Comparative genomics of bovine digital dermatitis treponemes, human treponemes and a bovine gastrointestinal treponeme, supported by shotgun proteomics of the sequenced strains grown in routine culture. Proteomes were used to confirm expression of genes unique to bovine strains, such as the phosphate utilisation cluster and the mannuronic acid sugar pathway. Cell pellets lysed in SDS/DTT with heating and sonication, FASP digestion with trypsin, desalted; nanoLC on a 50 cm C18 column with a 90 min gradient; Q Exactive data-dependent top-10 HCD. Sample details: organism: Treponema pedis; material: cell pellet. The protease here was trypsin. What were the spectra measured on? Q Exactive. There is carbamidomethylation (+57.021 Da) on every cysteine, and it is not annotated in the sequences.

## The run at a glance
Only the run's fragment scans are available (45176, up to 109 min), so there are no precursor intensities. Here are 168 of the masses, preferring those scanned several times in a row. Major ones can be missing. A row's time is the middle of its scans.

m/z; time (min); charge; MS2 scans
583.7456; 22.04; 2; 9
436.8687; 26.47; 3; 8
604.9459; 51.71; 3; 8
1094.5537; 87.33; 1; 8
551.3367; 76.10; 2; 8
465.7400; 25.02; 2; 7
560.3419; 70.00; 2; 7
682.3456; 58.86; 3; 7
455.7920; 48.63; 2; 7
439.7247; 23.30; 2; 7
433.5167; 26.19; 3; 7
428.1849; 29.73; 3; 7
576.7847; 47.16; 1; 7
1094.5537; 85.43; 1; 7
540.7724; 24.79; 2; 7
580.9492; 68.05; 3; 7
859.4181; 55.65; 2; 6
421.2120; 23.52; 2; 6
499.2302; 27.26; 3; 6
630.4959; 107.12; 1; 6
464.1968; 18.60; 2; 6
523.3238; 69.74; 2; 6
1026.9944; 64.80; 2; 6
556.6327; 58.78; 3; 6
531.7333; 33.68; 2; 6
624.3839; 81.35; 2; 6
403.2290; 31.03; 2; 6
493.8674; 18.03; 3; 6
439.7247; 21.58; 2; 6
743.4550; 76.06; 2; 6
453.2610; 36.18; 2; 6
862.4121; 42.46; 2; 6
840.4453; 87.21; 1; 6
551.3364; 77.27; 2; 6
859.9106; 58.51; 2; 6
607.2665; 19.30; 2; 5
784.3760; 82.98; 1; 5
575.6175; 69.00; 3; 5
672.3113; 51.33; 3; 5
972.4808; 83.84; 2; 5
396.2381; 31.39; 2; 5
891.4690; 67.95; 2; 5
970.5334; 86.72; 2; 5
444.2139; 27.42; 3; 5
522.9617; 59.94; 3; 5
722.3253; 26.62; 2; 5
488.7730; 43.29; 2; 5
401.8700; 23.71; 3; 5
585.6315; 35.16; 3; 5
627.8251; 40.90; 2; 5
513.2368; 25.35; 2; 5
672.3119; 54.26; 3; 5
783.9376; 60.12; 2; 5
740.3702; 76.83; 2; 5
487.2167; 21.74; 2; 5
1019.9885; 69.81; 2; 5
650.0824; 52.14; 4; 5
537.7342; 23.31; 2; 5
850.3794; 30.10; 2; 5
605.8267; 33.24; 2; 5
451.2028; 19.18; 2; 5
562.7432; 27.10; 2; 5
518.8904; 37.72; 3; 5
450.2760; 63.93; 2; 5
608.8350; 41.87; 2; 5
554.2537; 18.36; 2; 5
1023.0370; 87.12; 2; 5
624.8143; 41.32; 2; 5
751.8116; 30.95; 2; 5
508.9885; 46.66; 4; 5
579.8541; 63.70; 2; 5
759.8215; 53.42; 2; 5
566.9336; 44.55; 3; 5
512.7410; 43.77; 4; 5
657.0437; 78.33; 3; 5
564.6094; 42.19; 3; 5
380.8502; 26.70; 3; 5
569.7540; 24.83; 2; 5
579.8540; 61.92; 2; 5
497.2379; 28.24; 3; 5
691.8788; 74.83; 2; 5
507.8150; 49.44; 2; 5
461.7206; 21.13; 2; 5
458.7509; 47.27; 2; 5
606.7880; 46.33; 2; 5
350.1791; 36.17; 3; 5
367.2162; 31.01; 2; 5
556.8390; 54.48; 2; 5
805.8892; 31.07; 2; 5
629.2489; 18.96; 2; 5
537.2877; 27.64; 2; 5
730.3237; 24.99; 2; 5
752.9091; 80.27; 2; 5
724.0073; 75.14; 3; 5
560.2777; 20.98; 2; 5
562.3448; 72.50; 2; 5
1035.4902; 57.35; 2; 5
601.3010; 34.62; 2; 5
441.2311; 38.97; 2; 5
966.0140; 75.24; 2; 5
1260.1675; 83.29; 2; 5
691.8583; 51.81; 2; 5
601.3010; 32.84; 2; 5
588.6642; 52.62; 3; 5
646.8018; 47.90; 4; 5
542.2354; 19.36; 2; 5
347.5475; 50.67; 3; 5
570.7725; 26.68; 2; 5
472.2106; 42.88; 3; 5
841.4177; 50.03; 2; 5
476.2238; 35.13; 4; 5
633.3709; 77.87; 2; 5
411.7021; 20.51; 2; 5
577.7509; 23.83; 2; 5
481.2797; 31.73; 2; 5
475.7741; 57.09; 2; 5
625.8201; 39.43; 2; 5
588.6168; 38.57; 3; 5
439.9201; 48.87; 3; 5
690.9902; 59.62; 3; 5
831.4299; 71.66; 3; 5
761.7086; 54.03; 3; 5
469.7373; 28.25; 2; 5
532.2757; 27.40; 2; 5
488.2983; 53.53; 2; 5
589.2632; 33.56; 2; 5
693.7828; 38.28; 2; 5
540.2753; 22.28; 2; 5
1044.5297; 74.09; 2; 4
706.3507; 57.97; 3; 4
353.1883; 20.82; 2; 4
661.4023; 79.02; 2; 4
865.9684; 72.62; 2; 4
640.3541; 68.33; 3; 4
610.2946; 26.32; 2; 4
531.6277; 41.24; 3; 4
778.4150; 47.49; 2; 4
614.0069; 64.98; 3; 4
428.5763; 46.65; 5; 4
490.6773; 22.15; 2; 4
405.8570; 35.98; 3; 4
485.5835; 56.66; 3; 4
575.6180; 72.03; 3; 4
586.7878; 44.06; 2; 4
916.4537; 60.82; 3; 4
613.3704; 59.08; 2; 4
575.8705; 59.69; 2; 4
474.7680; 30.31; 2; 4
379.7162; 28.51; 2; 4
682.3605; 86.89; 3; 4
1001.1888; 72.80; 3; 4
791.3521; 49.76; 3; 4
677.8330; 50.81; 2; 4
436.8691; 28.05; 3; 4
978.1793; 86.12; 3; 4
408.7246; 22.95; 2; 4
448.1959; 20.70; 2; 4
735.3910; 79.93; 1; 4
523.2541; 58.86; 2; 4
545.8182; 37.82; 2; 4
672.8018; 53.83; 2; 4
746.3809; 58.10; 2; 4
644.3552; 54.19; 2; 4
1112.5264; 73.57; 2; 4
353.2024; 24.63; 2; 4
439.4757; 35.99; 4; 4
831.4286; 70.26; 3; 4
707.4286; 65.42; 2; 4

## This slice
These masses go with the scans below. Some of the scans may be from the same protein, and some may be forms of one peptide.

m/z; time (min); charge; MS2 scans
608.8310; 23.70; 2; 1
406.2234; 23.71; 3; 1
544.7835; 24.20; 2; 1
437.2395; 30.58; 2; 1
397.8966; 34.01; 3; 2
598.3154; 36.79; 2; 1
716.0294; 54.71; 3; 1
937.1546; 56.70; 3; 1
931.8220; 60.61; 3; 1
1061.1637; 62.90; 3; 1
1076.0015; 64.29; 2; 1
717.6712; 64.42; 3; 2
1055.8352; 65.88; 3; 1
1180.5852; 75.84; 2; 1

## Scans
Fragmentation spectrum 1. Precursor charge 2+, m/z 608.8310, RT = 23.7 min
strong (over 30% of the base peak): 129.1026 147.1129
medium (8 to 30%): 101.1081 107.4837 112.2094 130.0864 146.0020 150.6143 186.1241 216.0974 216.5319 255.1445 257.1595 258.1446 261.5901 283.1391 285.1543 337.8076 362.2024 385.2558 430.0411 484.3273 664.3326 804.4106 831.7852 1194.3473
Proposed peptides: {"KGNIVVDESQK": "90%"}
From: Oxidoreductase (gltA, S5ZM04, Treponema pedis)
Peak identities: a1 = 101.11; y1-H2O = 129.10; y1-NH3 = 130.09; y1 = 147.11; b2 = 186.12; y2-H2O = 257.16; y2-NH3 = 258.14; b3-NH3 = 283.14; internal-GNI = 285.15; y3 = 362.20; y7 = 804.41

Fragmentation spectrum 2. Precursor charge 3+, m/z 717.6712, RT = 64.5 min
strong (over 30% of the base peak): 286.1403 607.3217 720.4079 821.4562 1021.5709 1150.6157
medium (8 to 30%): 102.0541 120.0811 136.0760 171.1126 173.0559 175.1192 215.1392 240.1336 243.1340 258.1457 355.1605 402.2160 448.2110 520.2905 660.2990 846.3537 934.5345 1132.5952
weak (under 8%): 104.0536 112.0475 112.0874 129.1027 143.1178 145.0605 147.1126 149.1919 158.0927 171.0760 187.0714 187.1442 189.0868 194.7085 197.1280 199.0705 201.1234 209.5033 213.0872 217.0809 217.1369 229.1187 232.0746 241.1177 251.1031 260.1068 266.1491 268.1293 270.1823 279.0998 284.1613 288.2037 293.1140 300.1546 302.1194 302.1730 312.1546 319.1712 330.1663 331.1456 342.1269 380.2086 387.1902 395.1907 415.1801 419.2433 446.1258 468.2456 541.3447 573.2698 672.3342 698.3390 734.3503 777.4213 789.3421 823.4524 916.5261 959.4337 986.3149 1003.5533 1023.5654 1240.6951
Proposed peptides: {"VCAIEVLDYELGEPDESGR": "90%"}
From: Oxidoreductase (gltA, S5ZM04, Treponema pedis)
Peak identities: imm. E = 102.05; imm. R-NH3 = 112.09; imm. Y = 136.08; y1-NH3 = 158.09; y1 = 175.12; b2 = 260.11; y3 = 319.17; b3 = 331.15; y4 = 448.21; b5 = 573.27; y6 = 660.30; b6 = 672.33; y7 = 789.34; y8 = 846.35; y9 = 959.43
Probable co-eluting peptide: DGLESLTLSTMIR, 2+, precursor 718.38. Ions: b2 = 173.06; b3 = 286.14; y2 = 288.20; b4 = 415.18; y3 = 419.24; y4 = 520.29; y5 = 607.32; y6 = 720.41; y7 = 821.46; y8 = 934.53; y9 = 1021.57; y10 = 1150.62

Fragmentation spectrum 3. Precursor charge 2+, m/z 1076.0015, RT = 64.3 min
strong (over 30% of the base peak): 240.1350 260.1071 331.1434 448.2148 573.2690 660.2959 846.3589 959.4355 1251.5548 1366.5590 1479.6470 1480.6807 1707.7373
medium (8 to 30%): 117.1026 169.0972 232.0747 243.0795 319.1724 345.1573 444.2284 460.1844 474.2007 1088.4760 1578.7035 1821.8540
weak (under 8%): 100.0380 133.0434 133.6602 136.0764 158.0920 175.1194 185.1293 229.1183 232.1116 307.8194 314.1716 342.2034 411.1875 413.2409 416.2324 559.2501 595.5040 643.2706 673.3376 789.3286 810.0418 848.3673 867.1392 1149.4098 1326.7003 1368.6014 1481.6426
Same neutral mass as scan 2, at another charge and at about the same time. Recurring here: scan 2's b5, y1, y3, y4, y6, y7, y8 and y9.
Proposed peptides: {"VCAIEVLDYELGEPDESGR": "99%"}
From: Oxidoreductase (gltA, S5ZM04, Treponema pedis)
Peak identities: imm. C(cam) = 133.04; imm. Y = 136.08; y1-NH3 = 158.09; y1 = 175.12; internal-AI = 185.13; internal-EV = 229.12; internal-CA = 232.07; a2 = 232.11; b2 = 260.11; internal-AIE = 314.17; y3 = 319.17; b3 = 331.14; internal-IEV = 342.20; internal-CAI = 345.16; internal-AIEV = 413.24; a4 = 416.23; b4 = 444.23; y4 = 448.21; internal-CAIE = 474.20; b5 = 573.27; y6-NH3 = 643.27; y6 = 660.30; y7 = 789.33; y8 = 846.36; y9 = 959.44; y10 = 1088.48; y11 = 1251.55; y12 = 1366.56; y13 = 1479.65; y14 = 1578.70; y15 = 1707.74

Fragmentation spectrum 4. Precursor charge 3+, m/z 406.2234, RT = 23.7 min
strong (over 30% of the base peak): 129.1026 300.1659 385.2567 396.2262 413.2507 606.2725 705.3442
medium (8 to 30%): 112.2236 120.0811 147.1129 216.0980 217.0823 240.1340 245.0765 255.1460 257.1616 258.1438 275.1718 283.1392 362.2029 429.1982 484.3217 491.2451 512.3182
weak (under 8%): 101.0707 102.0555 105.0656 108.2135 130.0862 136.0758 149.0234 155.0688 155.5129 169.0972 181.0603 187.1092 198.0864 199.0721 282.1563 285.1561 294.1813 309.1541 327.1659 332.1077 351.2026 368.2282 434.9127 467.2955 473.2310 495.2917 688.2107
Proposed peptides: {"KGNIVVDESQK": "99%"}
From: Oxidoreductase (gltA, S5ZM04, Treponema pedis)
Peak identities: imm. Q = 101.07; imm. E = 102.06; y1-H2O = 129.10; y1-NH3 = 130.09; y1 = 147.11; b2-NH3 = 169.10; internal-SQ-H2O = 198.09; internal-ES-H2O = 199.07; internal-SQ = 216.10; internal-ES = 217.08; internal-DE = 245.08; y2-H2O = 257.16; y2-NH3 = 258.14; y2 = 275.17; b3-H2O = 282.16; b3-NH3 = 283.14; internal-GNI = 285.16; b3 = 300.17; internal-DES = 332.11; y3 = 362.20; a4 = 385.26; b4-NH3 = 396.23; b4 = 413.25; y4-H2O = 473.23; a5 = 484.32; y4 = 491.25; b5-NH3 = 495.29; b5 = 512.32; y5 = 606.27; y6 = 705.34

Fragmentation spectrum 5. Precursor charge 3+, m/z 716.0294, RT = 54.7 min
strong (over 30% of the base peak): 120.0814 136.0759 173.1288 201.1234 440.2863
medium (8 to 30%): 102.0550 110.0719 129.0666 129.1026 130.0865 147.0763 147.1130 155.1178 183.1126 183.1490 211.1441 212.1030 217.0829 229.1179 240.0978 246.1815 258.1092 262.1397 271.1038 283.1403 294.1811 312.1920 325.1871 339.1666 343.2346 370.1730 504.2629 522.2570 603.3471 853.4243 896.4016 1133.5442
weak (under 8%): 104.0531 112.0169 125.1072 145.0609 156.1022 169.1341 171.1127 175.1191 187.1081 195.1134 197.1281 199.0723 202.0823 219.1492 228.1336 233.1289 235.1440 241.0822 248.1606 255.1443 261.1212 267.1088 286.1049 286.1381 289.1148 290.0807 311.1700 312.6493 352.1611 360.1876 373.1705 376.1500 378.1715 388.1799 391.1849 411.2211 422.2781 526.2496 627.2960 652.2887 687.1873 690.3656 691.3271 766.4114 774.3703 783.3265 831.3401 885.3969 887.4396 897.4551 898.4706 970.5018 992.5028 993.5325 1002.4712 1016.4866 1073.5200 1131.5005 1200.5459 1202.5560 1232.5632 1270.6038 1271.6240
Proposed peptides: {"LSGGSVVFEHYGYFYPPVK": "99%"}
From: ABC-2 type transport system permease protein (TPE_1558, S6A077, Treponema pedis)
Peak identities: imm. E = 102.06; imm. H = 110.07; imm. F = 120.08; y1-H2O = 129.10; y1-NH3 = 130.09; imm. Y = 136.08; internal-SG = 145.06; y1 = 147.11; internal-PV-CO = 169.13; a2 = 173.13; b2-H2O = 183.11; internal-SV = 187.11; internal-PP = 195.11; internal-PV = 197.13; b2 = 201.12; internal-SGG = 202.08; internal-YP-CO = 233.13; y2 = 246.18; internal-YP = 261.12; internal-EH = 267.11; internal-SGGS = 289.11; internal-PPV = 294.18; y3 = 343.23; y4-H2O = 422.28; y4 = 440.29; y5 = 603.35; y10-NH3++ = 627.30; y11-H2O++ = 691.33; y8 = 970.50; y10 = 1270.60
Probable co-eluting peptide: EQVADLFTDYTK, 2+, precursor 715.35. Ions: y2 = 248.16; b2 = 258.11; y3 = 411.22; y4 = 526.25; y6 = 774.37; y8 = 1002.47; y9 = 1073.52

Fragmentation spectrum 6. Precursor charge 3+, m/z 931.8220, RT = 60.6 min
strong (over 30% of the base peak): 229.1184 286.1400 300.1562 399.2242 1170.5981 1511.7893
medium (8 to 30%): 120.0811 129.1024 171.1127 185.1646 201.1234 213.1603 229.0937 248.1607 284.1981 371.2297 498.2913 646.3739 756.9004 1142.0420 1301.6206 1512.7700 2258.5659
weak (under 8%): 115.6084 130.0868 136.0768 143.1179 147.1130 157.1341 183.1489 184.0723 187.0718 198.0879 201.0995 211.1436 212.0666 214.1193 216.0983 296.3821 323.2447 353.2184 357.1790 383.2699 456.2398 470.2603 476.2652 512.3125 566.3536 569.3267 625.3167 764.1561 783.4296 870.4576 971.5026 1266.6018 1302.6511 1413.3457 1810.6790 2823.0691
Proposed peptides: {"IDAVIVALGNDSNPLMAQTSHGLEVTK": "99%"}
From: Oxidoreductase (gltA, S5ZM04, Treponema pedis)
Peak identities: y1-H2O = 129.10; y1-NH3 = 130.09; internal-AV-CO = 143.12; y1 = 147.11; internal-AV = 171.11; internal-PL-CO = 183.15; internal-VI-CO = 185.16; internal-DA = 187.07; a2 = 201.12; internal-PL = 211.14; internal-VI = 213.16; b2 = 229.12; y2 = 248.16; internal-AVI = 284.20; internal-DAV = 286.14; b3 = 300.16; a4 = 371.23; b4 = 399.22; y4 = 476.27; b5 = 512.31; y6 = 646.37; y7 = 783.43; y8 = 870.46; y9 = 971.50; y11 = 1170.60; y14 = 1511.79

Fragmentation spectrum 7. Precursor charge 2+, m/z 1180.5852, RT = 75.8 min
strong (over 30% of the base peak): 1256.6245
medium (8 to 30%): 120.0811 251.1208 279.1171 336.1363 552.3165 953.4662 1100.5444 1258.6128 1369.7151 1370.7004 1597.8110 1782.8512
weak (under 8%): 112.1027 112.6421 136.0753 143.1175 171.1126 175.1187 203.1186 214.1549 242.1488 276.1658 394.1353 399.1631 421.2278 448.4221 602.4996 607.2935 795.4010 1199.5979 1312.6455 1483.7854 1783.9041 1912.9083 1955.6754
Proposed peptides: {"FMGIEGENLIGVFSANEYLTR": "99%"}
From: Oxidoreductase (gltA, S5ZM04, Treponema pedis)
Peak identities: imm. F = 120.08; imm. Y = 136.08; internal-GI-CO = 143.12; internal-GI = 171.11; y1 = 175.12; a2 = 251.12; y2 = 276.17; b2 = 279.12; b3 = 336.14; y4 = 552.32; y6 = 795.40; y8 = 953.47; y9 = 1100.54; y10 = 1199.60; y11 = 1256.62; y12 = 1369.72

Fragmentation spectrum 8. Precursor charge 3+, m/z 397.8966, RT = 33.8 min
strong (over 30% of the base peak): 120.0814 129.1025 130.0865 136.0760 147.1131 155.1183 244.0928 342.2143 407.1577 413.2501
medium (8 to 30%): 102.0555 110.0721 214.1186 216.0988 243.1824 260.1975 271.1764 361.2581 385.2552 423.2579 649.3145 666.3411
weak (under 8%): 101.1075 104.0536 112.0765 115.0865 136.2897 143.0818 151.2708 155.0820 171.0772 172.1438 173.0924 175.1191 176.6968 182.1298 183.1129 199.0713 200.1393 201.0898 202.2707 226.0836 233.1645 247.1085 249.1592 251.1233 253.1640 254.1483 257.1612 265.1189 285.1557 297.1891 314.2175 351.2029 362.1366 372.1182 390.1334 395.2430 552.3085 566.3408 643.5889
Proposed peptides: {"KAAAAINEYLK": "99%"}
From: Oxidoreductase (gltA, S5ZM04, Treponema pedis)
Peak identities: a1 = 101.11; imm. E = 102.06; internal-AA-CO = 115.09; y1-H2O = 129.10; y1-NH3 = 130.09; imm. Y = 136.08; internal-AA = 143.08; y1 = 147.11; a2 = 172.14; b2-H2O = 182.13; b2-NH3 = 183.11; b2 = 200.14; internal-AAA = 214.12; internal-NE-CO = 216.10; internal-NE-H2O = 226.08; a3 = 243.18; internal-NE = 244.09; b3-H2O = 253.16; b3-NH3 = 254.15; y2 = 260.20; b3 = 271.18; internal-AAAA = 285.16; a4 = 314.22; b4 = 342.21; a5 = 385.26; b5-H2O = 395.24; internal-NEY = 407.16; b5 = 413.25; y3 = 423.26; y4 = 552.31; y5-NH3 = 649.31; y5 = 666.34

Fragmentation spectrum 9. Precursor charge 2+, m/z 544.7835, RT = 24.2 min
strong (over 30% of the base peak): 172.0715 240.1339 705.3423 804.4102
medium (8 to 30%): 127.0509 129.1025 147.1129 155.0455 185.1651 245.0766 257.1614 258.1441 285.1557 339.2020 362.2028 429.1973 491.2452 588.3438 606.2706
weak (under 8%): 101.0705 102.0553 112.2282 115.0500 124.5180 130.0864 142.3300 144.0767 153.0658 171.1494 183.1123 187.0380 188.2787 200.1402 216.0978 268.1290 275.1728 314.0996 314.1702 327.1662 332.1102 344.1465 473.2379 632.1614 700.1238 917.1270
Relative to scan 1, this peptide measures about 128.10 Da lighter. Recurring here: that scan's y1, y3 and y7.
Proposed peptides: {"GNIVVDESQK": "99%"}
From: Oxidoreductase (gltA, S5ZM04, Treponema pedis)
Peak identities: imm. Q = 101.07; imm. E = 102.06; y1-H2O = 129.10; y1-NH3 = 130.09; a2 = 144.08; y1 = 147.11; b2-NH3 = 155.05; b2 = 172.07; internal-SQ = 216.10; internal-DE = 245.08; a3 = 257.16; y2-NH3 = 258.14; b3-NH3 = 268.13; y2 = 275.17; b3 = 285.16; internal-DES-H2O = 314.10; internal-VVD = 314.17; internal-DES = 332.11; internal-VDE = 344.15; y3 = 362.20; y4-H2O = 473.24; y4 = 491.25; y5 = 606.27; y6 = 705.34; y7 = 804.41

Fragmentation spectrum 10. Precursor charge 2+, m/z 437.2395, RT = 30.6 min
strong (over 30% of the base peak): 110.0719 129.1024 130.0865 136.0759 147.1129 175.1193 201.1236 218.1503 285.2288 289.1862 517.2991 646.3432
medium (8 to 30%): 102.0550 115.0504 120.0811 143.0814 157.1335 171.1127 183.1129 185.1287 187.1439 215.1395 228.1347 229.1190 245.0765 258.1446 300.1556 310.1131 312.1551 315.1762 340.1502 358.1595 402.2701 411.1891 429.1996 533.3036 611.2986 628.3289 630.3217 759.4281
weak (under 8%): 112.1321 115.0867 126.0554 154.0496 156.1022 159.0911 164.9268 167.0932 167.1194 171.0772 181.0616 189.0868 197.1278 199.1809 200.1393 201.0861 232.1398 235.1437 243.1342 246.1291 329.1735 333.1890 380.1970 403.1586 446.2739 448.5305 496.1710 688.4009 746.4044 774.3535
Proposed peptides: {"GGLEDIAAK": "99%"}
From: ABC-2 type transport system permease protein (TPE_1558, S6A077, Treponema pedis)
Peak identities: imm. E = 102.06; b2 = 115.05; internal-AA-CO = 115.09; y1-H2O = 129.10; y1-NH3 = 130.09; internal-AA = 143.08; y1 = 147.11; internal-IA-CO = 157.13; internal-GL = 171.11; internal-IA = 185.13; a3 = 200.14; y2-NH3 = 201.12; internal-LE-CO = 215.14; y2 = 218.15; b3 = 228.13; internal-DI = 229.12; internal-LE = 243.13; internal-ED = 245.08; y3 = 289.19; internal-GLE = 300.16; internal-LED-H2O = 340.15; internal-LED = 358.16; y4 = 402.27; internal-EDIA = 429.20; y5 = 517.30; y6-H2O = 628.33; y6 = 646.34; y7 = 759.43

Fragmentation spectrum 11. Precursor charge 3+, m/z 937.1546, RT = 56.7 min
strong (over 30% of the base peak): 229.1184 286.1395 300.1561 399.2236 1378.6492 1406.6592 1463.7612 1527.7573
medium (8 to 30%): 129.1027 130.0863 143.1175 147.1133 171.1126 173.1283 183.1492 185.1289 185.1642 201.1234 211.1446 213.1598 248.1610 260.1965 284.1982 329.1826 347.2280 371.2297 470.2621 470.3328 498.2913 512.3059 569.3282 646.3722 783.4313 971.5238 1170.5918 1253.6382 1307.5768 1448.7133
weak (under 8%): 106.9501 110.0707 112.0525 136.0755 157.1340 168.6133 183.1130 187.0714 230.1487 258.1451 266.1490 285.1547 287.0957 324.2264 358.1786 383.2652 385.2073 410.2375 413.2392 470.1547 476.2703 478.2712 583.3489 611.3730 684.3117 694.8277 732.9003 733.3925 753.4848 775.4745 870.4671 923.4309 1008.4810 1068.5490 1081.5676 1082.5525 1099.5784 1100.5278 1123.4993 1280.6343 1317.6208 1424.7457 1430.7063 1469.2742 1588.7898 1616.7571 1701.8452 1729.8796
Relative to scan 6, this peptide measures about 16.00 Da heavier. The peaks in common include scan 6's y1, y2, y4, y6, y7, y8, y9 and y11. Shifted by that mass: that scan's y14 to 1527.76.
Proposed peptides: {"IDAVIVALGNDSNPLM(ox)AQTSHGLEVTK": "99%"}
From: Oxidoreductase (gltA, S5ZM04, Treponema pedis)
Peak identities: imm. H = 110.07; y1-H2O = 129.10; y1-NH3 = 130.09; internal-AV-CO = 143.12; y1 = 147.11; internal-AL-CO = 157.13; internal-AV = 171.11; internal-PL-CO = 183.15; internal-AL = 185.13; internal-VI-CO = 185.16; internal-DA = 187.07; a2 = 201.12; internal-PL = 211.14; internal-VI = 213.16; b2 = 229.12; y2-H2O = 230.15; y2 = 248.16; internal-AVI = 284.20; internal-LGN = 285.15; internal-DAV = 286.14; internal-GND = 287.10; b3 = 300.16; y3 = 347.23; internal-PLM(ox) = 358.18; a4 = 371.23; internal-AVIV = 383.27; b4 = 399.22; y4 = 476.27; b5 = 512.31; b6 = 611.37; y6 = 646.37; y7 = 783.43; y8 = 870.47; y9 = 971.52; b11 = 1081.57; b21++ = 1082.55; y10 = 1099.58; y11 = 1170.59; y12-CH4SO = 1253.64; y12 = 1317.62; y13 = 1430.71; y14 = 1527.76

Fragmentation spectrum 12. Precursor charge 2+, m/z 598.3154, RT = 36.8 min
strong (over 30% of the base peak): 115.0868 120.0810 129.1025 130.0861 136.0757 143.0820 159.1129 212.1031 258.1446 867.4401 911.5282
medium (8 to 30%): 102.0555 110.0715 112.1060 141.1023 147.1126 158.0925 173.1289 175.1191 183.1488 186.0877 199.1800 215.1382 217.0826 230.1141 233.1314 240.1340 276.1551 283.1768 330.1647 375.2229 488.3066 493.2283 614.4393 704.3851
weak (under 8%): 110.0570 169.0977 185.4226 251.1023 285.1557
Proposed peptides: {"AASVYSEIVEK": "99%"}
From: Nuclease SbcCD, C subunit (TPE_1200, S5ZU49, Treponema pedis)
Peak identities: imm. E = 102.06; a2 = 115.09; y1-H2O = 129.10; y1-NH3 = 130.09; imm. Y = 136.08; b2 = 143.08; y1 = 147.11; b3-H2O = 212.10; internal-SE = 217.08; b3 = 230.11; internal-YS = 251.10; y2-H2O = 258.14; y2 = 276.16; internal-SEI = 330.16; y3 = 375.22; y4 = 488.31; internal-YSEI = 493.23; y6 = 704.39; y7 = 867.44

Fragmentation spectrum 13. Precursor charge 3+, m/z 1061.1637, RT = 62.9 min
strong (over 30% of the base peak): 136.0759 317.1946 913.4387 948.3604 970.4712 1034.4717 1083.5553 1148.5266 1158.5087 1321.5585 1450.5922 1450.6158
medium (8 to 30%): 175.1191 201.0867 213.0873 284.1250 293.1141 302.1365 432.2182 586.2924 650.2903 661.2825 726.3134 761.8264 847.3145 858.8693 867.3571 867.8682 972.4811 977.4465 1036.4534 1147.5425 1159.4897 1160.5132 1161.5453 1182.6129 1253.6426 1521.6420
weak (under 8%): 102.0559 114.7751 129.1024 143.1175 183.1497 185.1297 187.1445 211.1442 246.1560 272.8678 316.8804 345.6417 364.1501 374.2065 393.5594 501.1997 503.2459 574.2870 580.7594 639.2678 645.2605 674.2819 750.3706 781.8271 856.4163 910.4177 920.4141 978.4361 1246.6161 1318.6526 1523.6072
Proposed peptides: {"AYDASHSDTPLYEAETLAVIGGGNVAM(ox)DAAR": "99%"}
From: Oxidoreductase (gltA, S5ZM04, Treponema pedis)
Peak identities: imm. E = 102.06; imm. Y = 136.08; y1 = 175.12; internal-PL-CO = 183.15; internal-LA = 185.13; internal-EA = 201.09; internal-PL = 211.14; y2 = 246.16; internal-YE = 293.11; y3 = 317.19; internal-YEA = 364.15; internal-PLY = 374.21; y4 = 432.22; internal-PLYE = 503.25; y12++ = 574.29; y6-CH4SO = 586.29; b6 = 645.26; y6 = 650.29; b12++ = 661.28; b8 = 847.31; b16-H2O++ = 867.36; y9 = 920.41; b9 = 948.36; y11-CH4SO = 970.47; y10 = 977.45; y11 = 1034.47; y12-CH4SO = 1083.56; y12 = 1147.54; b11 = 1158.51; y13-CH4SO = 1182.61; y13 = 1246.62; b12 = 1321.56; b13 = 1450.62; b14 = 1521.64

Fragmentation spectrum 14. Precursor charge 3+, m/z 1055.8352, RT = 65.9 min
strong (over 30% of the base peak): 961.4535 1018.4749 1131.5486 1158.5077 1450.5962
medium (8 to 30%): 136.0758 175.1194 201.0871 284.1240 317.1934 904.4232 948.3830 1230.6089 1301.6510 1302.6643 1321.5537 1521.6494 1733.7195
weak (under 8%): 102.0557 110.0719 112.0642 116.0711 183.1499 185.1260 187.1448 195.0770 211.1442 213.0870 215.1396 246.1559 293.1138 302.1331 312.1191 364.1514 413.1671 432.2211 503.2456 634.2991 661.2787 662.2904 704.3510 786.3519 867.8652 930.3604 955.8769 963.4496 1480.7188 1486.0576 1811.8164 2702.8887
Compared with scan 13, this peptide measures about 15.99 Da lighter. Shared peaks include that scan's b12, b12++, b13, b14, y1, y2, y3 and y4. Moved by the same mass: that scan's y6 to 634.30, y9 to 904.42, y10 to 961.45, y11 to 1018.47, y12 to 1131.55.
Proposed peptides: {"AYDASHSDTPLYEAETLAVIGGGNVAMDAAR": "99%"}
From: Oxidoreductase (gltA, S5ZM04, Treponema pedis)
Peak identities: imm. E = 102.06; imm. H = 110.07; imm. Y = 136.08; y1 = 175.12; internal-PL-CO = 183.15; internal-TL-CO = 187.14; internal-EA = 201.09; internal-PL = 211.14; internal-TL = 215.14; y2 = 246.16; internal-AET-H2O = 284.12; internal-YE = 293.11; internal-AET = 302.13; y3 = 317.19; internal-YEA = 364.15; y4 = 432.22; y6 = 634.30; b12++ = 661.28; y9 = 904.42; b9-H2O = 930.36; b9 = 948.38; y10 = 961.45; y11 = 1018.47; y12 = 1131.55; b11 = 1158.51; y13 = 1230.61; y14 = 1301.65; y14 isotope = 1302.66; b12 = 1321.55; b13 = 1450.60; b14 = 1521.65; b16-H2O = 1733.72

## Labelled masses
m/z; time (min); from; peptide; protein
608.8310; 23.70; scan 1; KGNIVVDESQK; gltA
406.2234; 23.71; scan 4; KGNIVVDESQK; gltA
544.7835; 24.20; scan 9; GNIVVDESQK; gltA
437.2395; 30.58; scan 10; GGLEDIAAK; ABC-2 type transport system permease protein (S6A077)
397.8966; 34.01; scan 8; KAAAAINEYLK; gltA
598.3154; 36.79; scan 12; AASVYSEIVEK; Nuclease SbcCD, C subunit (S5ZU49)
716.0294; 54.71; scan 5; LSGGSVVFEHYGYFYPPVK; ABC-2 type transport system permease protein (S6A077)
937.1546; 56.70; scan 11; IDAVIVALGNDSNPLM(ox)AQTSHGLEVTK; gltA
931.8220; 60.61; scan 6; IDAVIVALGNDSNPLMAQTSHGLEVTK; gltA
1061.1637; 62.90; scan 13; AYDASHSDTPLYEAETLAVIGGGNVAM(ox)DAAR; gltA
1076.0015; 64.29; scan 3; VCAIEVLDYELGEPDESGR; gltA
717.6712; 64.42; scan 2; VCAIEVLDYELGEPDESGR; gltA
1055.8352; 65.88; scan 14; AYDASHSDTPLYEAETLAVIGGGNVAMDAAR; gltA
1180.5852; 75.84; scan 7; FMGIEGENLIGVFSANEYLTR; gltA

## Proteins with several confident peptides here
- Scans 1, 2, 3, 4, 6, 7, 8, 9, 11, 13 and 14: 7 peptides of Oxidoreductase (gltA, S5ZM04, Treponema pedis). These scans cover residues 284-304, 310-340, 395-413, 428-465 and 493-503 of its 505 residues.
- Scans 5 and 10: 2 peptides of ABC-2 type transport system permease protein (TPE_1558, S6A077, Treponema pedis). These scans cover residues 226-253 of its 566 residues.